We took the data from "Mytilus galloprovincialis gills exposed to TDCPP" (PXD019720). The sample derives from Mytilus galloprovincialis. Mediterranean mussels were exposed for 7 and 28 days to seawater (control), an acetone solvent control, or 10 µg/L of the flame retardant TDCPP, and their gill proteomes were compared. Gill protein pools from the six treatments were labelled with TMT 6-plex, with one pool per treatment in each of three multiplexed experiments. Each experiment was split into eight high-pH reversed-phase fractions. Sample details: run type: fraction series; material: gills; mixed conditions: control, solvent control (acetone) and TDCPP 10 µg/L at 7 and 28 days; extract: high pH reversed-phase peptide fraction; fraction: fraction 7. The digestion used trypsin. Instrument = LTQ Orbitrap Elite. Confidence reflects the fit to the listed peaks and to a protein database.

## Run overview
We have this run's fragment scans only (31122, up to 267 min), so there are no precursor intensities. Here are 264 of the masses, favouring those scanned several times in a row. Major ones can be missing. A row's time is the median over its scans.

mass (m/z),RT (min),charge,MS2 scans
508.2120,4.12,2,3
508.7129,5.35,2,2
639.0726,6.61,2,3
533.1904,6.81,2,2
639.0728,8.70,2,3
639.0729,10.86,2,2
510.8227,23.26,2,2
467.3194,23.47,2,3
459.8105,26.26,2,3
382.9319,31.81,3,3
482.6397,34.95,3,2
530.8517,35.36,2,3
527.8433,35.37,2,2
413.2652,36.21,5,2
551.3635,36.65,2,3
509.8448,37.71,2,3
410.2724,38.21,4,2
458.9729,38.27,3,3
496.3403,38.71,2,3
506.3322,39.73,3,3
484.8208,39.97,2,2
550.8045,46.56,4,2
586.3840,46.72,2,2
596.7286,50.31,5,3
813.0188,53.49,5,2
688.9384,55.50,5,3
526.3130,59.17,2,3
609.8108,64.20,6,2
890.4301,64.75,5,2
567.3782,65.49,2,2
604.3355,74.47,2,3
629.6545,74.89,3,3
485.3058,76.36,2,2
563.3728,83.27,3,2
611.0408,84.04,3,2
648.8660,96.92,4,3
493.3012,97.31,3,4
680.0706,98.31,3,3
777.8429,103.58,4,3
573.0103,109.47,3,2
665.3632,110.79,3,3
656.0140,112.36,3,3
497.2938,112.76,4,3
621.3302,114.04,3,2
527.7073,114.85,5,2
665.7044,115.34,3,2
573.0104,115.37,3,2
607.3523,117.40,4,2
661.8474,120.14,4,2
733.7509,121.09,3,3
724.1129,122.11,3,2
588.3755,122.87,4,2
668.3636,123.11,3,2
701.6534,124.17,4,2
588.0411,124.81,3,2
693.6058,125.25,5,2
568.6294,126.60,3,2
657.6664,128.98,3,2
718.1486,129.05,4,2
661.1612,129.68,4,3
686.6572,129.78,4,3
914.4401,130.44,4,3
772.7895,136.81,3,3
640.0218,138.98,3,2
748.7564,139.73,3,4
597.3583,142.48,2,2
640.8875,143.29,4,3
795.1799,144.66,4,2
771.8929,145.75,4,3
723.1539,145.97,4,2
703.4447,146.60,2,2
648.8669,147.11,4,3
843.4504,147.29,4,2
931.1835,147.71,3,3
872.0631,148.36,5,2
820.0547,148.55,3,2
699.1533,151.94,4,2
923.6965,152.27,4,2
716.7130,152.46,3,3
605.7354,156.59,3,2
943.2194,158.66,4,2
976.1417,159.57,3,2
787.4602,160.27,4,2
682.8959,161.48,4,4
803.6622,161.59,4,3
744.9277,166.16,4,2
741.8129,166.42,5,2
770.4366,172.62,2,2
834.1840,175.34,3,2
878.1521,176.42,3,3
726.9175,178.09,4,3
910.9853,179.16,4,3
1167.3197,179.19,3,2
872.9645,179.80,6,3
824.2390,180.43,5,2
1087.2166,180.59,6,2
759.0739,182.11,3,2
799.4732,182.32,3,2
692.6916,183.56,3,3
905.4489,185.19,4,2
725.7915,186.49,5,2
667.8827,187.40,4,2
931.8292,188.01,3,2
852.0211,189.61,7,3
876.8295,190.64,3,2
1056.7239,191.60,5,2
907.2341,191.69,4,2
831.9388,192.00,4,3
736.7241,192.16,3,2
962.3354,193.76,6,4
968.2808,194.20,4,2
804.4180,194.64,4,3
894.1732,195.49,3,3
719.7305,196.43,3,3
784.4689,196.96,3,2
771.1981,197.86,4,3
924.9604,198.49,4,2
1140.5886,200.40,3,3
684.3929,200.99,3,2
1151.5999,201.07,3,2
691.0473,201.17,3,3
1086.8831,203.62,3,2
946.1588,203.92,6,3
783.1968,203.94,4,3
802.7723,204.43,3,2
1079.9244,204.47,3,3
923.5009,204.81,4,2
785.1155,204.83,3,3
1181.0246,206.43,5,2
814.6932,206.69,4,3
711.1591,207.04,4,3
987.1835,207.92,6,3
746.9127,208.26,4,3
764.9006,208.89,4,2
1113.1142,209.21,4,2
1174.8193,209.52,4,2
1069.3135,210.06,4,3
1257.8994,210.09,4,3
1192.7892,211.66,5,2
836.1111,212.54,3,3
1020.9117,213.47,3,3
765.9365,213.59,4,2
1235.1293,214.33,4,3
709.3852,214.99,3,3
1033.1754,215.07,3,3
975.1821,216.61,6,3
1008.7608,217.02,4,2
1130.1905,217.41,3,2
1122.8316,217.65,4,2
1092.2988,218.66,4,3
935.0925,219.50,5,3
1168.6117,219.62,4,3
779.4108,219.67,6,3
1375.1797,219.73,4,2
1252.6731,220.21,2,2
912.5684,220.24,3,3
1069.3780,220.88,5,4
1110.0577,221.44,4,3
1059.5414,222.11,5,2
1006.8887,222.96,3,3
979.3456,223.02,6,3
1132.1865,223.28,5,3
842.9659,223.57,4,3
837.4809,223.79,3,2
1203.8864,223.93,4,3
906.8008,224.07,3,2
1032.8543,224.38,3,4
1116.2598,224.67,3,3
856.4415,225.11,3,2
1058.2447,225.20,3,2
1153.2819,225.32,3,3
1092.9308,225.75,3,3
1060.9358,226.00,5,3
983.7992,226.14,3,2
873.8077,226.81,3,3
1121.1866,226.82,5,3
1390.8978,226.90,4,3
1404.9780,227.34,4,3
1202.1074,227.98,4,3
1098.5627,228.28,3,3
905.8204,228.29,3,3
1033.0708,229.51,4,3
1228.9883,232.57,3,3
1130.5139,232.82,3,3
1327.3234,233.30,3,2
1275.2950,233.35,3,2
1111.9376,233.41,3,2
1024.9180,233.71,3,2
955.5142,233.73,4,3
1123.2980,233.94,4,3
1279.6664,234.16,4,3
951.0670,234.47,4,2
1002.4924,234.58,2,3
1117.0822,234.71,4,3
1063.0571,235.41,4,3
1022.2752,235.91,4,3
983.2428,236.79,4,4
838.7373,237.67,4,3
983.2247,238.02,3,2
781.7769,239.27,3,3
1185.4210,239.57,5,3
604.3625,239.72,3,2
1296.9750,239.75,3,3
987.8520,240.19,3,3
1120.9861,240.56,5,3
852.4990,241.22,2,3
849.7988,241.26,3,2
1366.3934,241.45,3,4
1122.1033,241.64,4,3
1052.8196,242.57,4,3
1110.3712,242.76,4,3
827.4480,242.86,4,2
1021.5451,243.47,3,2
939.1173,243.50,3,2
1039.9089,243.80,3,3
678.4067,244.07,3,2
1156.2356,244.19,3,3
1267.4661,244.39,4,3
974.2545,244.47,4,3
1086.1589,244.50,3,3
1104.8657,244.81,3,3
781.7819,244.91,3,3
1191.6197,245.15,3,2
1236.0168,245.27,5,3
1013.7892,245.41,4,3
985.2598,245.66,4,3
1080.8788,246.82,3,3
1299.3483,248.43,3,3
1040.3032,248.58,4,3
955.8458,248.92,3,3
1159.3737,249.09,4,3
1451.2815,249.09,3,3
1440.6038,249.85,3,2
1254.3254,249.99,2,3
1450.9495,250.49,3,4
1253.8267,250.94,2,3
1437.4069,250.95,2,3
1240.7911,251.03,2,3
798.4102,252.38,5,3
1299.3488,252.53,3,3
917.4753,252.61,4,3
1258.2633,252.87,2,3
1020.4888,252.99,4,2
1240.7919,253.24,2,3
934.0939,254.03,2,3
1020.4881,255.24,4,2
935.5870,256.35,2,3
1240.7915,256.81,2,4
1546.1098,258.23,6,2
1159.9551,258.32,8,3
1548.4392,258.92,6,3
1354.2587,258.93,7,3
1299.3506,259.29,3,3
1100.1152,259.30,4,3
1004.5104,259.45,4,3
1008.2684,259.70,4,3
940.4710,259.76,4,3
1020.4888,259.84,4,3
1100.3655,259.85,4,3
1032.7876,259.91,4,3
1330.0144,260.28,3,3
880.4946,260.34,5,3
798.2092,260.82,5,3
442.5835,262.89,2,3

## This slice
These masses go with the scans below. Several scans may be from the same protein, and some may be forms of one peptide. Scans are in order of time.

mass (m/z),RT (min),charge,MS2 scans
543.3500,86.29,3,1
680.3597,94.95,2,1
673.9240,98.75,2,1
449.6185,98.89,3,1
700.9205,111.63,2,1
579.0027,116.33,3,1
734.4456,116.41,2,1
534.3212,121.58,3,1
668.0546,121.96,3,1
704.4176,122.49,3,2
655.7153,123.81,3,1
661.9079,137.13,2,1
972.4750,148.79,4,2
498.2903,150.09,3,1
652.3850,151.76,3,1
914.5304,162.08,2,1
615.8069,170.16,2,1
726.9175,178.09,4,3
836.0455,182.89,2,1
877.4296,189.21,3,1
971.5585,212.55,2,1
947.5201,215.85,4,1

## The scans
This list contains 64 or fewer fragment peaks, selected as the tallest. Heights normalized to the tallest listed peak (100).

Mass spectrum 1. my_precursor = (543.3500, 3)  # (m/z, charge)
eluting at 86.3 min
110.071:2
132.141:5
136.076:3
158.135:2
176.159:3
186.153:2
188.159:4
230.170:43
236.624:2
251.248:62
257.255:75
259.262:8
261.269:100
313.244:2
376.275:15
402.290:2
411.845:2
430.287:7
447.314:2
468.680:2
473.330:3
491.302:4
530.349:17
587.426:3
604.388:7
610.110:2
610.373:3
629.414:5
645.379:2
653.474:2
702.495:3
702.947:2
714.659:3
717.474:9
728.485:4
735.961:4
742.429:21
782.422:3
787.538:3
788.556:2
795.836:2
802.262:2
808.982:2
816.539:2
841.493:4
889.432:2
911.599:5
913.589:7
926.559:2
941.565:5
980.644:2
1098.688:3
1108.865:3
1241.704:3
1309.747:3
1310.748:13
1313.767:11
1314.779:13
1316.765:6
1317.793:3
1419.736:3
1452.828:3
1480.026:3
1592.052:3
Best hit: (tmt)-SLK(tmt)VPDGPK(tmt)
Match probability: 90%
Annotation: 230.170 -> whole tag | 742.429 -> y5 | 530.349 -> y3 | 376.275 -> y1 | 430.287 -> b2 | 841.493 -> y6 | 473.330 -> y2 | 1098.688 -> b6 | 787.538 -> b3 | 402.290 -> a2 | 645.379 -> y4
Probably mixed in: (tmt)-K(tmt)QPVIIDK(tmt) (3+, m/z 543.36): 491.302 -> y2 | 604.388 -> y3 | 717.474 -> y4 | 816.539 -> y5 | 913.589 -> y6

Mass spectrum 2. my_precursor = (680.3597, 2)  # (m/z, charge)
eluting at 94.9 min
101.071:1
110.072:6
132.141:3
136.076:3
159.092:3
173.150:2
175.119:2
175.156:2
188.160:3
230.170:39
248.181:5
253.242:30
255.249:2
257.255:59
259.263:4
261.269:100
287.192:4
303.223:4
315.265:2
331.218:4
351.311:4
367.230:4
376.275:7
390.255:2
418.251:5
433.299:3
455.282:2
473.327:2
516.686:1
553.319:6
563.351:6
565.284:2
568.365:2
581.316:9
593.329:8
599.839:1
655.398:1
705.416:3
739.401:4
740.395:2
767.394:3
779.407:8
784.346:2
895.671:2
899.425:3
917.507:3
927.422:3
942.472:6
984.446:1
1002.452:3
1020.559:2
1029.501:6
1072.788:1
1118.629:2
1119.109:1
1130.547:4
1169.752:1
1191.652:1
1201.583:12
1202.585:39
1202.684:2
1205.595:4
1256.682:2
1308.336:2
Best hit: (tmt)-TSYWC(cam)GK(tmt)
Match probability: 99%
Annotation: 230.170 -> whole tag | 581.316 -> b3 | 779.407 -> y4 | 593.329 -> y3 | 376.275 -> y1 | 553.319 -> a3 | 1029.501 -> y6 | 942.472 -> y5 | 418.251 -> b2 | 331.218 -> b1 | 739.401 -> a4 | 303.223 -> a1 | 433.299 -> y2 | 767.394 -> b4 | 899.425 -> a5 | 159.092 -> imm W | 136.076 -> imm Y | 927.422 -> b5 | 390.255 -> a2 | 984.446 -> b6

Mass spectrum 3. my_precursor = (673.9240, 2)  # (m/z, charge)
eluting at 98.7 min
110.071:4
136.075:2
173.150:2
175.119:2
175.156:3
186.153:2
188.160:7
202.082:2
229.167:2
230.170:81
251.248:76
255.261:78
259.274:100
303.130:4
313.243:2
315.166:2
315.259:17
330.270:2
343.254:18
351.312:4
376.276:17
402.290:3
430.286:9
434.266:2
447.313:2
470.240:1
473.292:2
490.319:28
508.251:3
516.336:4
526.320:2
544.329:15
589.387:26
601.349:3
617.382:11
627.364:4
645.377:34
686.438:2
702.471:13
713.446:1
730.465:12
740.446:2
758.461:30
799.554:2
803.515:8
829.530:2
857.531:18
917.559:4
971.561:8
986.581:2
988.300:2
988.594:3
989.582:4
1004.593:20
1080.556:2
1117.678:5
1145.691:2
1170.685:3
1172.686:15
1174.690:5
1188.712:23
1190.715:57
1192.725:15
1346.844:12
Best hit: (tmt)-LSNTIVNK(tmt)
Match probability: 99%
Annotation: 230.170 -> whole tag | 645.377 -> b4 | 758.461 -> b5 | 490.319 -> y2 | 589.387 -> y3 | 1004.593 -> y7 | 857.531 -> b6 | 343.254 -> b1 | 376.276 -> y1 | 315.259 -> a1 | 544.329 -> b3 | 702.471 -> y4 | 1346.844 -> precursor | 730.465 -> a5 | 617.382 -> a4 | 430.286 -> b2 | 803.515 -> y5 | 516.336 -> a3 | 627.364 -> b4-18 | 917.559 -> y6 | 303.130 -> SNT internal | 402.290 -> a2 | 829.530 -> a6 | 986.581 -> y7-18 | 526.320 -> b3-18 | 740.446 -> b5-18 | 473.292 -> y2-17

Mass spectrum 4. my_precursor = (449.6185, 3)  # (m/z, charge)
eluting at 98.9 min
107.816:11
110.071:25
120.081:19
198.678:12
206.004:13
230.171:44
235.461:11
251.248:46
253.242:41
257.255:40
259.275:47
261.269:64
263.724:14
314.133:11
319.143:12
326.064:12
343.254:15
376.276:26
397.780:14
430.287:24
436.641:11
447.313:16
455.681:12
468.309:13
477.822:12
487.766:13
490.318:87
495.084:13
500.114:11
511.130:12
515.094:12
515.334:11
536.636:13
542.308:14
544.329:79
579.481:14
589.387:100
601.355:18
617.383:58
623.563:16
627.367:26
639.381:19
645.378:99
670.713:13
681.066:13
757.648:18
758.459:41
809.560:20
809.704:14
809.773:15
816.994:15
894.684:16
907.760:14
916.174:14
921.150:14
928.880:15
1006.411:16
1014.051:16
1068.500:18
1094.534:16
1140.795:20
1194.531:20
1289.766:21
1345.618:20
The same neutral mass as scan 3, at another charge and at about the same time. Recurring here: that scan's b1, b2, b3, b4, b5, y1, y2 and y3.
Best hit: (tmt)-LSNTIVNK(tmt)
Match probability: 99%
Annotation: 589.387 -> y3 | 645.378 -> b4 | 490.318 -> y2 | 544.329 -> b3 | 617.383 -> a4 | 230.171 -> whole tag | 758.459 -> b5 | 376.276 -> y1 | 627.367 -> b4-18 | 430.287 -> b2 | 343.254 -> b1

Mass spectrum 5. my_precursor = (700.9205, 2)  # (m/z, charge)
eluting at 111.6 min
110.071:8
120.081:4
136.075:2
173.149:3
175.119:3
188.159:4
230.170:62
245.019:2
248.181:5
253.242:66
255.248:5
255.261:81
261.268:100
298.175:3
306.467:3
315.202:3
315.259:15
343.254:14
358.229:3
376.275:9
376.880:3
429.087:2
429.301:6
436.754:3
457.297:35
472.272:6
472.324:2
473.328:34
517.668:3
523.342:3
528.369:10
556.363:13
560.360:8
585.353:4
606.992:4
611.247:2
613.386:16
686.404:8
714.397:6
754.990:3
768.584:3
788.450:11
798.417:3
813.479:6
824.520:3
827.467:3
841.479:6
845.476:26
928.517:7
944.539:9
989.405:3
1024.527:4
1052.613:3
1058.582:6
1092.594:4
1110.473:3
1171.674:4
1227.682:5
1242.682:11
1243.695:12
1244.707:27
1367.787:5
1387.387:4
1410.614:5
Best hit: (tmt)-LNVGPMSPK(tmt)
Match probability: 99%
Annotation: 230.170 -> whole tag | 457.297 -> b2 | 473.328 -> y2 | 845.476 -> y6 | 613.386 -> b4 | 315.259 -> a1 | 343.254 -> b1 | 556.363 -> b3 | 788.450 -> y5 | 528.369 -> a3 | 376.275 -> y1 | 944.539 -> y7 | 560.360 -> y3 | 928.517 -> b7 | 1058.582 -> y8 | 841.479 -> b6 | 429.301 -> a2 | 813.479 -> a6 | 827.467 -> y6-18

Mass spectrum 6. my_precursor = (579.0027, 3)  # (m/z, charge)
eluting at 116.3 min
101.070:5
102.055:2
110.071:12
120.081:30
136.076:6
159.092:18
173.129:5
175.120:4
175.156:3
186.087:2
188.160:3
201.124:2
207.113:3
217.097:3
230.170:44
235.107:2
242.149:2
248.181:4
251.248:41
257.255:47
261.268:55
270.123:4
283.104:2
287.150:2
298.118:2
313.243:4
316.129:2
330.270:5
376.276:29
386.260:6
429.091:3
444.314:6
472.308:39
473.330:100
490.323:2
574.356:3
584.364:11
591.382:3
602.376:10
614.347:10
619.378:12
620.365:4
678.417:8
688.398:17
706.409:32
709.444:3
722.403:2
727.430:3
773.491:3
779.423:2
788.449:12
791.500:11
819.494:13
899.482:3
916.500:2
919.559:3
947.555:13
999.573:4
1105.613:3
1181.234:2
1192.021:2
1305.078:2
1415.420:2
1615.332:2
Best hit: NK(tmt)FSIQWEPK(tmt)
Match probability: 99%
Annotation: 473.330 -> y2 | 230.170 -> whole tag | 472.308 -> b2 | 706.409 -> b4 | 120.081 -> imm F | 376.276 -> y1 | 159.092 -> imm W | 688.398 -> b4-18 | 819.494 -> b5 | 947.555 -> b6 | 788.449 -> y4 | 619.378 -> b3 | 584.364 -> y3-18 | 791.500 -> a5 | 602.376 -> y3 | 678.417 -> a4 | 444.314 -> a2 | 101.070 -> imm Q | 173.129 -> SI-28 internal | 217.097 -> FS-18 internal | 591.382 -> a3 | 919.559 -> a6 | 899.482 -> y5-17 | 207.113 -> FS-28 internal | 298.118 -> WE-18 internal | 242.149 -> IQ internal | 201.124 -> SI internal | 235.107 -> FS internal | 316.129 -> WE internal | 102.055 -> imm E

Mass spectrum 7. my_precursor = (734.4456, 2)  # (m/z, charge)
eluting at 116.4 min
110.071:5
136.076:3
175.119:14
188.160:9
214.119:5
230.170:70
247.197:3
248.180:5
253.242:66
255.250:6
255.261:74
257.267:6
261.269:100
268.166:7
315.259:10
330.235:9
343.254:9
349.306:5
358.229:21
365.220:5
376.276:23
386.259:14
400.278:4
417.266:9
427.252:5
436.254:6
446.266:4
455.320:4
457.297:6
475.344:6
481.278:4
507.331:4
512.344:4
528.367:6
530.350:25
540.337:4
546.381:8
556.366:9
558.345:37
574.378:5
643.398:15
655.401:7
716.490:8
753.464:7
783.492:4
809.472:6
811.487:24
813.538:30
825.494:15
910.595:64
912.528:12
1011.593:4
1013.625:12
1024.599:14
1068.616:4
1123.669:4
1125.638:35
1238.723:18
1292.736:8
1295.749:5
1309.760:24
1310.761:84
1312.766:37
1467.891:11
Best hit: (tmt)-LGGVSPAVNVVAR
Match probability: 99%
Annotation: 230.170 -> whole tag | 1125.638 -> y12 | 811.487 -> b7 | 643.398 -> b5 | 825.494 -> y8 | 1024.599 -> b9 | 175.119 -> y1 | 912.528 -> y9 | 1467.891 -> precursor | 315.259 -> a1 | 343.254 -> b1 | 556.366 -> b4 | 268.166 -> PAV internal | 457.297 -> b3 | 528.367 -> a4 | 214.119 -> GGV internal | 1123.669 -> b10 | 1068.616 -> y11 | 481.278 -> PAVNV internal | 1011.593 -> y10 | 783.492 -> a7 | 400.278 -> b2

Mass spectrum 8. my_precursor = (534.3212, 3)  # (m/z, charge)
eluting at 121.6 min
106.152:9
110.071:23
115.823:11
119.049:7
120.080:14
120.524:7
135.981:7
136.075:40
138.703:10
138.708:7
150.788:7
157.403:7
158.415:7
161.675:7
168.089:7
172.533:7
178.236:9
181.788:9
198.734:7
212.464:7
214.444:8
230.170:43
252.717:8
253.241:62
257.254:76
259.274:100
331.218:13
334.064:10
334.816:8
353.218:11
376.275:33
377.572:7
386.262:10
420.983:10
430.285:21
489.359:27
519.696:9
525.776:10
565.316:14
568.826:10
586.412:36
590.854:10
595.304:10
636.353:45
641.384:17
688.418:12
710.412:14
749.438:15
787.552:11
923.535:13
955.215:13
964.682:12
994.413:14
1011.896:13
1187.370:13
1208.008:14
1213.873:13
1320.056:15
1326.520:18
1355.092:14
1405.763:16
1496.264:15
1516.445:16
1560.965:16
Best hit: (tmt)-TVPNLTC(cam)PIK(tmt)
Match probability: 90%
Annotation: 230.170 -> whole tag | 586.412 -> y3 | 376.275 -> y1 | 489.359 -> y2 | 430.285 -> b2 | 641.384 -> b4 | 331.218 -> b1

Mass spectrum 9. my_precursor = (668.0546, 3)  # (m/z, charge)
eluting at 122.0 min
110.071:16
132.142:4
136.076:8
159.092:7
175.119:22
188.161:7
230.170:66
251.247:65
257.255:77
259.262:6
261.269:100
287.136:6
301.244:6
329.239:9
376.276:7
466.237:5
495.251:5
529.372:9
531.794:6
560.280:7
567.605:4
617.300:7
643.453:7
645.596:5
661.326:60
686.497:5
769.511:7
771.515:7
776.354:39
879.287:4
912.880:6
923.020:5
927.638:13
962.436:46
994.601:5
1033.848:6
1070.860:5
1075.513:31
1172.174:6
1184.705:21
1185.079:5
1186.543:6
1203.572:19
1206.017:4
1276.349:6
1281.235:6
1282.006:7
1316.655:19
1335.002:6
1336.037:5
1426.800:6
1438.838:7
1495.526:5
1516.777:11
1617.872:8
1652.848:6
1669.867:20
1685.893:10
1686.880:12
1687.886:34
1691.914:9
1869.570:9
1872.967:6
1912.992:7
Best hit: (tmt)-VK(tmt)LQIWDTAGQER
Match probability: 85%
Alternatives: (tmt)-VK(tmt)LQLWDTAGQER [15%]
Mass alone cannot separate the I and L versions.
Annotation (top candidate): 230.170 -> whole tag | 661.326 -> y6 | 962.436 -> y8 | 776.354 -> y7 | 1075.513 -> y9 | 175.119 -> y1 | 1203.572 -> y10 | 1316.655 -> y11 | 927.638 -> b4 | 329.239 -> b1 | 159.092 -> imm W | 560.280 -> y5 | 287.136 -> y2-17 | 1186.543 -> y10-17 | 301.244 -> a1 | 686.497 -> b2

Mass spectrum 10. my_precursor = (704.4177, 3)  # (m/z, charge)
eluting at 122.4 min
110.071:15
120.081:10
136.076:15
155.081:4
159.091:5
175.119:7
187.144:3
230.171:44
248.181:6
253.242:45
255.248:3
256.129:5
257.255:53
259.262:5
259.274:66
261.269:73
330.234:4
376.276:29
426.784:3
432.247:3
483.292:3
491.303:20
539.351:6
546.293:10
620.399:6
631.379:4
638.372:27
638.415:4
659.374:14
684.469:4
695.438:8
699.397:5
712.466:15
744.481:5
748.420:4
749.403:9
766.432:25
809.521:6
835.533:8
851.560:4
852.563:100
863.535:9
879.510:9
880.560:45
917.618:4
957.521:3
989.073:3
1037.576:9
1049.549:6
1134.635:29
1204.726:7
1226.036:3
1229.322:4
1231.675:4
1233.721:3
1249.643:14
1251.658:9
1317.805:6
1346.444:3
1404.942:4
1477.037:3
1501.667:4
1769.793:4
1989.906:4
Best hit: (tmt)-RLGVGPAPPGTLQFDK(tmt)
Match probability: 99%
Annotation: 852.563 -> a7 | 880.560 -> b7 | 230.171 -> whole tag | 376.276 -> y1 | 1134.635 -> y8 | 638.372 -> y3 | 766.432 -> y4 | 491.303 -> y2 | 712.466 -> b5 | 120.081 -> imm F | 749.403 -> y4-17 | 863.535 -> b7-17 | 1037.576 -> y7 | 879.510 -> y5 | 695.438 -> b5-17 | 809.521 -> b6 | 539.351 -> b3-17 | 256.129 -> PGT internal | 638.415 -> b4-17 | 684.469 -> a5 | 748.420 -> y4-18

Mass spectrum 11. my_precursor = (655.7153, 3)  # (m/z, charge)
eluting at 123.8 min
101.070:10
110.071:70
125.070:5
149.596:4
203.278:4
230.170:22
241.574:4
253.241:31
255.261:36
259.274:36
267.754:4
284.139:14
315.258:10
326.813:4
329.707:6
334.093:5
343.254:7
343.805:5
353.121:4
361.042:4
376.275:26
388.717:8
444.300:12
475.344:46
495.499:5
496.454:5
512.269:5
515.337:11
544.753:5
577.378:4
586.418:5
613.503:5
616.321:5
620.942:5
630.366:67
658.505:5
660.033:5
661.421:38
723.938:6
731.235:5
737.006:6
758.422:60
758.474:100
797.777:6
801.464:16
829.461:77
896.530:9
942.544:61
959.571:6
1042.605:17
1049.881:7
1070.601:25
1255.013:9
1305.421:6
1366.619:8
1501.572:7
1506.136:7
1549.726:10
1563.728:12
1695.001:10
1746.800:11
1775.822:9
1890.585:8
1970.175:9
Best hit: (tmt)-ITADQALQHPWVK(tmt)
Match probability: 99%
Annotation: 758.474 -> y4 | 829.461 -> b6 | 110.071 -> imm H | 630.366 -> b4 | 942.544 -> b7 | 758.422 -> b5 | 475.344 -> y2 | 661.421 -> y3 | 376.275 -> y1 | 1070.601 -> b8 | 230.170 -> whole tag | 1042.605 -> a8 | 801.464 -> a6 | 284.139 -> PW internal | 444.300 -> b2 | 515.337 -> b3 | 315.258 -> a1 | 101.070 -> imm Q | 343.254 -> b1

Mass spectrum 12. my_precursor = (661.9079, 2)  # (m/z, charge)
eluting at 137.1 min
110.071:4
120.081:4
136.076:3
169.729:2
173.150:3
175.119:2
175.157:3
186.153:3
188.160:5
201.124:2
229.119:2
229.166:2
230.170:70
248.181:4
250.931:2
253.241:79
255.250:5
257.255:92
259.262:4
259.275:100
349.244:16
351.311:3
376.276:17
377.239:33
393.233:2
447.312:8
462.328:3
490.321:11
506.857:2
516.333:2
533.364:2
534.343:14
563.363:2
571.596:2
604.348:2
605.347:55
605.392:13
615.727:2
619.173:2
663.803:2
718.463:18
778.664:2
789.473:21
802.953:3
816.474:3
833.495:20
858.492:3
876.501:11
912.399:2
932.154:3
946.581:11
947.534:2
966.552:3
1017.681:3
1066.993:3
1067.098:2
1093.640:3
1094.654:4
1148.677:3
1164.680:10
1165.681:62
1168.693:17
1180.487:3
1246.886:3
Best hit: (tmt)-FIDIASAK(tmt)
Match probability: 99%
Annotation: 230.170 -> whole tag | 605.347 -> b3 | 377.239 -> b1 | 789.473 -> b5 | 833.495 -> y6 | 718.463 -> y5 | 376.276 -> y1 | 349.244 -> a1 | 534.343 -> y3 | 605.392 -> y4 | 490.321 -> b2 | 876.501 -> b6 | 946.581 -> y7 | 447.312 -> y2 | 120.081 -> imm F | 816.474 -> y6-17 | 462.328 -> a2 | 858.492 -> b6-18 | 947.534 -> b7 | 516.333 -> y3-18

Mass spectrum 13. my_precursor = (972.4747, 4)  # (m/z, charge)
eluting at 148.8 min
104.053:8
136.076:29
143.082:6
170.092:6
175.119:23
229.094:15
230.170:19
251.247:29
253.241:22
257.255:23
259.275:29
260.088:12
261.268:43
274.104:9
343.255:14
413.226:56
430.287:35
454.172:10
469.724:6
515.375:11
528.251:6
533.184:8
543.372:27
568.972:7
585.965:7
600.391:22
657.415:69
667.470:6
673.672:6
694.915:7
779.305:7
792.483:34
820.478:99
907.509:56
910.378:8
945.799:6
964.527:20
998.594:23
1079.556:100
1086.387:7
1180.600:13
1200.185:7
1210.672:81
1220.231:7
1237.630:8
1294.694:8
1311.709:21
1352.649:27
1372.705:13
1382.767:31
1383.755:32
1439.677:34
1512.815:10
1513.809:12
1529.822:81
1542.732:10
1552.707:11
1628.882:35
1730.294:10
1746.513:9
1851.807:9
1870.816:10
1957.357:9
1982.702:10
Best hit: (tmt)-LSIGGYSGDTGDSMSQNNNMVFATPDK(tmt)LDTHR
Match probability: 99%
Annotation: 1079.556 -> b9 | 820.478 -> b6 | 1529.822 -> y11 | 1210.672 -> y8 | 657.415 -> b5 | 413.226 -> y3 | 907.509 -> b7 | 430.287 -> b2 | 1628.882 -> y12 | 1439.677 -> b13 | 792.483 -> a6 | 1382.767 -> y10 | 136.076 -> imm Y | 1352.649 -> b12 | 543.372 -> b3 | 175.119 -> y1 | 998.594 -> y6 | 600.391 -> b4 | 1311.709 -> y9 | 964.527 -> b8 | 230.170 -> whole tag | 229.094 -> NN internal | 343.255 -> b1 | 1180.600 -> b10 | 1513.809 -> y11-17+i | 260.088 -> SGD internal | 1552.707 -> b14-18 | 515.375 -> a3 | 1512.815 -> y11-17 | 274.104 -> GDT internal | 1237.630 -> b11 | 104.053 -> imm M | 1294.694 -> y9-17 | 528.251 -> y4

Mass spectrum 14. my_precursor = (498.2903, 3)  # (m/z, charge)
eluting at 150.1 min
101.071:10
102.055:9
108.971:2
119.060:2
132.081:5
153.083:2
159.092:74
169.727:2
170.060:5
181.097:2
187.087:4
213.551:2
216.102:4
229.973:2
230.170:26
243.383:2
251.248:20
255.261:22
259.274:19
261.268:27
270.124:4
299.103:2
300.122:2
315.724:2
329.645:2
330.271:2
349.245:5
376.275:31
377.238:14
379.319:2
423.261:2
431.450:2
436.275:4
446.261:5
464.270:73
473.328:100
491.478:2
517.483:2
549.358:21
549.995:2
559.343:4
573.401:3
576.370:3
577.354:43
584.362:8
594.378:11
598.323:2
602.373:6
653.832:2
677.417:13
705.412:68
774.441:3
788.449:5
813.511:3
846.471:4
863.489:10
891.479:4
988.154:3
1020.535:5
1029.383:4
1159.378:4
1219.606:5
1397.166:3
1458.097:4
Relative to scan 6, this peptide measures about 242.14 Da lighter. Recurring here: that scan's y1, y2, y3 and y4. Moved by the same mass: that scan's b3 to 377.238 (b1 here), b4 to 464.270 (b2 here), b5 to 577.354 (b3 here), b6 to 705.412 (b4 here).
Best hit: (tmt)-FSIQWEPK(tmt)
Match probability: 99%
Annotation: 473.328 -> y2 | 159.092 -> imm W | 464.270 -> b2 | 705.412 -> b4 | 577.354 -> b3 | 376.275 -> y1 | 230.170 -> whole tag | 549.358 -> a3 | 377.238 -> b1 | 677.417 -> a4 | 101.071 -> imm Q | 102.055 -> imm E | 584.362 -> y3-18 | 602.373 -> y3 | 446.261 -> b2-18 | 788.449 -> y4 | 349.245 -> a1 | 1020.535 -> b6 | 436.275 -> a2 | 559.343 -> b3-18

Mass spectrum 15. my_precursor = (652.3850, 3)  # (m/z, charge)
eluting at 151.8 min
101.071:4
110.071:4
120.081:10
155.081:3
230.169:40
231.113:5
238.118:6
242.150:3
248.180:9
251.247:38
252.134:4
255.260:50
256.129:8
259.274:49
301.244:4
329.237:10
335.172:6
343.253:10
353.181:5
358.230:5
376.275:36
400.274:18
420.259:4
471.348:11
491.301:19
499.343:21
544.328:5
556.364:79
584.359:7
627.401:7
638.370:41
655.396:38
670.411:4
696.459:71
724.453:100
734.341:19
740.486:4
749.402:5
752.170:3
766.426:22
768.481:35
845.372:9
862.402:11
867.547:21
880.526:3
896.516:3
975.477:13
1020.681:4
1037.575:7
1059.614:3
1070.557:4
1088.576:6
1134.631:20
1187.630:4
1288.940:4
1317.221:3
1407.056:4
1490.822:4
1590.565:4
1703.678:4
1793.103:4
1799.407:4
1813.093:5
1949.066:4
Against scan 10, this peptide measures about 156.10 Da lighter. Shared peaks include scan 10's y1, y2, y3, y4, y7 and y8. Moved by the same mass: that scan's b5 to 556.364 (b4 here), b7 to 724.453 (b6 here).
Best hit: (tmt)-LGVGPAPPGTLQFDK(tmt)
Match probability: 99%
Annotation: 724.453 -> b6 | 556.364 -> b4 | 696.459 -> a6 | 638.370 -> y3 | 230.169 -> whole tag | 376.275 -> y1 | 766.426 -> y4 | 499.343 -> b3 | 1134.631 -> y8 | 491.301 -> y2 | 400.274 -> b2 | 471.348 -> a3 | 343.253 -> b1 | 120.081 -> imm F | 256.129 -> PGT internal | 1037.575 -> y7 | 238.118 -> PGT-18 internal | 749.402 -> y4-17 | 353.181 -> PPGT internal | 252.134 -> PPG internal | 101.071 -> imm Q | 155.081 -> GP internal | 242.150 -> LQ internal

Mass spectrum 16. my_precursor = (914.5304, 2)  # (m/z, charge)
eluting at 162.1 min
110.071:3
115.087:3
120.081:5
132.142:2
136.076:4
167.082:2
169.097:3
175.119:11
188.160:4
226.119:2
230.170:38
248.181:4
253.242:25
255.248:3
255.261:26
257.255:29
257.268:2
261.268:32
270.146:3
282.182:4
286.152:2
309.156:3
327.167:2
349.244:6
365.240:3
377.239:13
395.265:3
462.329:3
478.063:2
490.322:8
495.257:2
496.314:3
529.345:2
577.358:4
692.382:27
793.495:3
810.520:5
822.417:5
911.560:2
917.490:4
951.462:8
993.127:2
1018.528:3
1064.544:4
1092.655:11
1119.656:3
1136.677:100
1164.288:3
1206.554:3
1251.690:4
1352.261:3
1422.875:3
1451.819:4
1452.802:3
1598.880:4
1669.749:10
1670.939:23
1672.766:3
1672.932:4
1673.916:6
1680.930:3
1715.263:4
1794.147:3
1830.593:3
Best hit: (tmt)-FISDPQTPALLIQR
Match probability: 99%
Annotation: 1136.677 -> y10 | 230.170 -> whole tag | 692.382 -> b4 | 377.239 -> b1 | 175.119 -> y1 | 490.322 -> b2 | 349.244 -> a1 | 120.081 -> imm F | 810.520 -> y7 | 282.182 -> PAL internal | 917.490 -> b6 | 1451.819 -> y13 | 577.358 -> b3 | 1251.690 -> y11 | 395.265 -> PALL internal | 309.156 -> PQT-18 internal | 793.495 -> y7-17 | 1119.656 -> y10-17 | 462.329 -> a2 | 169.097 -> PA internal | 270.146 -> TPA internal | 1018.528 -> b7 | 226.119 -> PQ internal | 529.345 -> y4 | 286.152 -> y2-17 | 911.560 -> y8 | 327.167 -> PQT internal | 495.257 -> PQTPA internal

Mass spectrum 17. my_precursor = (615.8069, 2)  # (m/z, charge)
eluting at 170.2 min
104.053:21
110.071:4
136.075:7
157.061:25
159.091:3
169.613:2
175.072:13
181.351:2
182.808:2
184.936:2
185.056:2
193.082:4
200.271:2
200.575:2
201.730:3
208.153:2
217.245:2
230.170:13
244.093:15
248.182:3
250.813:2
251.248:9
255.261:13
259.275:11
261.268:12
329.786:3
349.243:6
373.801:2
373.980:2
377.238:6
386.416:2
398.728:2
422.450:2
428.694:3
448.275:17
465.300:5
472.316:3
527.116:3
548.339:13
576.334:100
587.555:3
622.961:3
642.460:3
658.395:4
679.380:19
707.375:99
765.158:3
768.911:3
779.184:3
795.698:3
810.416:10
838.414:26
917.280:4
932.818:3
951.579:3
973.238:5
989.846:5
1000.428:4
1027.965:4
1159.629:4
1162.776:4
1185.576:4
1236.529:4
Best hit: (tmt)-FAQMMLSSS
Match probability: 98%
Annotation: 576.334 -> b3 | 707.375 -> b4 | 838.414 -> b5 | 104.053 -> imm M | 679.380 -> a4 | 448.275 -> b2 | 175.072 -> y2-18 | 548.339 -> a3 | 230.170 -> whole tag | 810.416 -> a5 | 377.238 -> b1 | 349.243 -> a1 | 193.082 -> y2

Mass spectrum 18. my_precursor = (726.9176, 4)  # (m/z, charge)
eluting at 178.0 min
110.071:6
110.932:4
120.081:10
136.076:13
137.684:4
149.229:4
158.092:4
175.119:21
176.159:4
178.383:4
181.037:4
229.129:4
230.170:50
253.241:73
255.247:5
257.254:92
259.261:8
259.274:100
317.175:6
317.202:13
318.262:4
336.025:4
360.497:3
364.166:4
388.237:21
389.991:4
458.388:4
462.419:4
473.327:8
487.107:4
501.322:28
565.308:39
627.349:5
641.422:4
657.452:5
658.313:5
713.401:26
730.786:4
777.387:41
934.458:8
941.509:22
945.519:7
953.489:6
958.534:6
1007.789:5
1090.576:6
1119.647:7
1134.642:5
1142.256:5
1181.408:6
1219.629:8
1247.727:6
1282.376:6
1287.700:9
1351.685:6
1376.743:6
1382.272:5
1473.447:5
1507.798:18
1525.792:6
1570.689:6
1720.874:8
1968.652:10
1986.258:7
Best hit: (tmt)-SALPDLDK(tmt)VMELK(tmt)PDFTAAR
Match probability: 99%
Annotation: 230.170 -> whole tag | 777.387 -> y7 | 565.308 -> y5 | 501.322 -> b3 | 713.401 -> b5 | 941.509 -> b7 | 388.237 -> b2 | 175.119 -> y1 | 1507.798 -> y11 | 317.202 -> b1 | 120.081 -> imm F | 473.327 -> a3 | 1247.727 -> y9 | 1134.642 -> y8 | 229.129 -> y2-17 | 158.092 -> y1-17

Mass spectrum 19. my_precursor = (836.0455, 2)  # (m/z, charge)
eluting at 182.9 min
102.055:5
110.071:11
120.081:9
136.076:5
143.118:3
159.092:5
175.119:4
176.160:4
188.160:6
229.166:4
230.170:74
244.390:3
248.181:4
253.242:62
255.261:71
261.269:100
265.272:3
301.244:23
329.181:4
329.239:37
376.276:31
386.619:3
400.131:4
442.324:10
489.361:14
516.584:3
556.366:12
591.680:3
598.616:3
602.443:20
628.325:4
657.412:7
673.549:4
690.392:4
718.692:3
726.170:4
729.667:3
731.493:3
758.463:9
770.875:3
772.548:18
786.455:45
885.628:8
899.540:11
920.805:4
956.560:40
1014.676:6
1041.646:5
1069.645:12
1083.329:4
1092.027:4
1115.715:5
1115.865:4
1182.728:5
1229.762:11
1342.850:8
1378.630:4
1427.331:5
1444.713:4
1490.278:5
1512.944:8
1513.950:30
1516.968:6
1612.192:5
Best hit: (tmt)-VINTEIGILLK(tmt)
Match probability: 99%
Annotation: 230.170 -> whole tag | 786.455 -> b5 | 956.560 -> b7 | 329.239 -> b1 | 376.276 -> y1 | 301.244 -> a1 | 602.443 -> y3 | 772.548 -> y5 | 489.361 -> y2 | 556.366 -> b3 | 1069.645 -> b8 | 899.540 -> b6 | 1229.762 -> y9 | 442.324 -> b2 | 758.463 -> a5 | 1342.850 -> y10 | 885.628 -> y6 | 657.412 -> b4 | 1014.676 -> y7 | 1041.646 -> a8 | 1182.728 -> b9 | 1115.715 -> y8 | 102.055 -> imm E | 329.181 -> INT internal

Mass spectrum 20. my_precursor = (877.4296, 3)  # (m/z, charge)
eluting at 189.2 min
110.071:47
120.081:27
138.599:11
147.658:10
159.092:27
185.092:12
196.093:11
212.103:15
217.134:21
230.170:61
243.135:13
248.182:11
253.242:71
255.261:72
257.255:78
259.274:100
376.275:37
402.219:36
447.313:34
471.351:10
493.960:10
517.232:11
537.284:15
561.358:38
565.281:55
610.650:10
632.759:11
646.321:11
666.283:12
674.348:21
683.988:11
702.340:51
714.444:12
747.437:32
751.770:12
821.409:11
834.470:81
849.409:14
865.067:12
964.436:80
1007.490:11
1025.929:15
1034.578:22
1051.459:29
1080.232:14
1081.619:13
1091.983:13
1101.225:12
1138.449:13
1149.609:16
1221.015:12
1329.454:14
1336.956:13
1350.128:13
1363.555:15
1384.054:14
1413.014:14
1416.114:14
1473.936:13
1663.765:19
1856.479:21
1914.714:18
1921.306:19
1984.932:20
Best hit: (tmt)-GDYHFDSPFWDSISWNAK(tmt)
Match probability: 99%
Annotation: 834.470 -> y5 | 964.436 -> b6 | 230.170 -> whole tag | 565.281 -> b3 | 702.340 -> b4 | 110.071 -> imm H | 561.358 -> y3 | 376.275 -> y1 | 402.219 -> b2 | 447.313 -> y2 | 747.437 -> y4 | 1051.459 -> b7 | 120.081 -> imm F | 159.092 -> imm W | 1034.578 -> y7 | 674.348 -> a4 | 1149.609 -> y8 | 537.284 -> a3 | 849.409 -> b5 | 185.092 -> SP internal | 821.409 -> a5 | 517.232 -> b7-18(2+)

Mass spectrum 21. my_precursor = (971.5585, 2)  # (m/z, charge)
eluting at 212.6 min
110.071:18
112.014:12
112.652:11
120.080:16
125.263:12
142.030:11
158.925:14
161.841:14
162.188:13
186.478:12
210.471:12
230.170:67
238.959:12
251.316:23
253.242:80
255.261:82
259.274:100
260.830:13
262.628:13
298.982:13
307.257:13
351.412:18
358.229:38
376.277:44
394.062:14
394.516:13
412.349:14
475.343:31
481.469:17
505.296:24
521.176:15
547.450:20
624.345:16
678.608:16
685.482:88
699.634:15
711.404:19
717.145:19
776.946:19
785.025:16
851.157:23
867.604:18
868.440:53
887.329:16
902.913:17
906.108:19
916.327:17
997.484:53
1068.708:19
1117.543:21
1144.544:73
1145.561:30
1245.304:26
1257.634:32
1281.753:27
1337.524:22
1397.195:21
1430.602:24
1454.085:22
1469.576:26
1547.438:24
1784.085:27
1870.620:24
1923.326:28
Best hit: (tmt)-QFSFEEFIPIVK(tmt)
Match probability: 99%
Annotation: 685.482 -> y4 | 1144.544 -> b7 | 230.170 -> whole tag | 997.484 -> b6 | 868.440 -> b5 | 376.277 -> y1 | 358.229 -> b1 | 1257.634 -> b8 | 475.343 -> y2 | 505.296 -> b2 | 120.080 -> imm F

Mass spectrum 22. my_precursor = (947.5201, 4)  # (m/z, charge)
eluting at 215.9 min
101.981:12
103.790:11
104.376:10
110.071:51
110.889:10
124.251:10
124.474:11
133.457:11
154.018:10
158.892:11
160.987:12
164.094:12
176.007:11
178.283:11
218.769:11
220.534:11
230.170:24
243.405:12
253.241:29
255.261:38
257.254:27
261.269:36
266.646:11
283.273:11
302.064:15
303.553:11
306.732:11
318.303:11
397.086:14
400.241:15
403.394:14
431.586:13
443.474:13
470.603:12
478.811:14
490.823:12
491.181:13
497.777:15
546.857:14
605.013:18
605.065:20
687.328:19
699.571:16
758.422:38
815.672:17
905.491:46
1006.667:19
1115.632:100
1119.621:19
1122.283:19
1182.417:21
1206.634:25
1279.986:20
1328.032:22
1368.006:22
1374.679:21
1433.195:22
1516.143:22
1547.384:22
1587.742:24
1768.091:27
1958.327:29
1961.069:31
Best hit: unknown

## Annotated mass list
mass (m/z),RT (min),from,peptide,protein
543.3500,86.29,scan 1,(tmt)-SLK(tmt)VPDGPK(tmt),DNA damage-inducible protein 1 (A0A8B6DRG1)
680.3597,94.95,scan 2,(tmt)-TSYWC(cam)GK(tmt),Myticin A protein (A0A8B6EGG6)
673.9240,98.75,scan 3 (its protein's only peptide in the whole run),(tmt)-LSNTIVNK(tmt),Uncharacterized protein (A0A8B6F9D5) (rests on one peptide)
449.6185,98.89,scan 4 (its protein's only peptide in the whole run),(tmt)-LSNTIVNK(tmt),Uncharacterized protein (A0A8B6F9D5) (rests on one peptide)
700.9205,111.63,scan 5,(tmt)-LNVGPMSPK(tmt),DNA damage-inducible protein 1 (A0A8B6DRG1)
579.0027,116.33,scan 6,NK(tmt)FSIQWEPK(tmt),MD-2-related lipid-recognition domain-containing protein (A0A8B6HSA5)
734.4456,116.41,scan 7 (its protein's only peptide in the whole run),(tmt)-LGGVSPAVNVVAR,Phosphotransferase (A0A8B6HFQ5) (rests on one peptide)
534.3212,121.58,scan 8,(tmt)-TVPNLTC(cam)PIK(tmt),MD-2-related lipid-recognition domain-containing protein (A0A8B6HSA5)
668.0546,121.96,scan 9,(tmt)-VK(tmt)LQIWDTAGQER,Ras-related protein Rab-35 (A0A8B6G941)
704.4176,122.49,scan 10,(tmt)-RLGVGPAPPGTLQFDK(tmt),Nucleolin (A0A8B6CDF0)
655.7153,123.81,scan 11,(tmt)-ITADQALQHPWVK(tmt),Calcium/calmodulin-dependent protein kinase type IV (A0A8B6F0Y2)
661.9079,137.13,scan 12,(tmt)-FIDIASAK(tmt),DnaJ homolog subfamily C member 3 (A0A8B6BPW4)
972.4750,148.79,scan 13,(tmt)-LSIGGYSGDTGDSMSQNNNMVFATPDK(tmt)LDTHR,Fibrinogen-related protein 8 (A0A0C5Q4F6)
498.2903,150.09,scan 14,(tmt)-FSIQWEPK(tmt),MD-2-related lipid-recognition domain-containing protein (A0A8B6HSA5)
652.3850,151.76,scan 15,(tmt)-LGVGPAPPGTLQFDK(tmt),Nucleolin (A0A8B6CDF0)
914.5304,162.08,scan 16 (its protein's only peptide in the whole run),(tmt)-FISDPQTPALLIQR,Uncharacterized protein (A0A8B6C4F2) (rests on one peptide)
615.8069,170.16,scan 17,(tmt)-FAQMMLSSS,Fibrinogen-related protein 8 (A0A0C5Q4F6)
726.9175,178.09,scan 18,(tmt)-SALPDLDK(tmt)VMELK(tmt)PDFTAAR,DnaJ homolog subfamily C member 3 (A0A8B6BPW4)
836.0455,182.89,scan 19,(tmt)-VINTEIGILLK(tmt),Calcium/calmodulin-dependent protein kinase type IV (A0A8B6F0Y2)
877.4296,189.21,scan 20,(tmt)-GDYHFDSPFWDSISWNAK(tmt),Calcium/calmodulin-dependent protein kinase type IV (A0A8B6F0Y2)
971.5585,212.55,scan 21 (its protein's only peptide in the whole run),(tmt)-QFSFEEFIPIVK(tmt),Sulfhydryl light chain (A0A8B6ERW5) (rests on one peptide)
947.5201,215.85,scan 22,unknown,-

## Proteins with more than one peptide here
- Scans 1 and 5: 2 peptides of DNA damage-inducible protein 1 (MGAL_10B029924, A0A8B6DRG1). These scans cover residues 178-186 and 268-276 of its 276 residues.
- Scans 6, 8 and 14: 3 peptides of MD-2-related lipid-recognition domain-containing protein (MGAL_10B057999, A0A8B6HSA5). These scans cover residues 257-266 and 320-329 of its 376 residues.
- Scans 10 and 15: 2 peptides of Nucleolin (MGAL_10B010794, A0A8B6CDF0). These scans cover residues 166-181 of its 837 residues.
- Scans 11, 19 and 20: 3 peptides of Calcium/calmodulin-dependent protein kinase type IV (MGAL_10B034650, A0A8B6F0Y2). These scans cover residues 62-72, 233-250 and 265-277 of its 337 residues.
- Scans 12 and 18: 2 peptides of DnaJ homolog subfamily C member 3 (MGAL_10B059876, A0A8B6BPW4). These scans cover residues 90-109 and 436-443 of its 498 residues.
- Scans 13 and 17: 2 peptides of Fibrinogen-related protein 8 (A0A0C5Q4F6). These scans cover residues 157-188 and 241-249 of its 249 residues.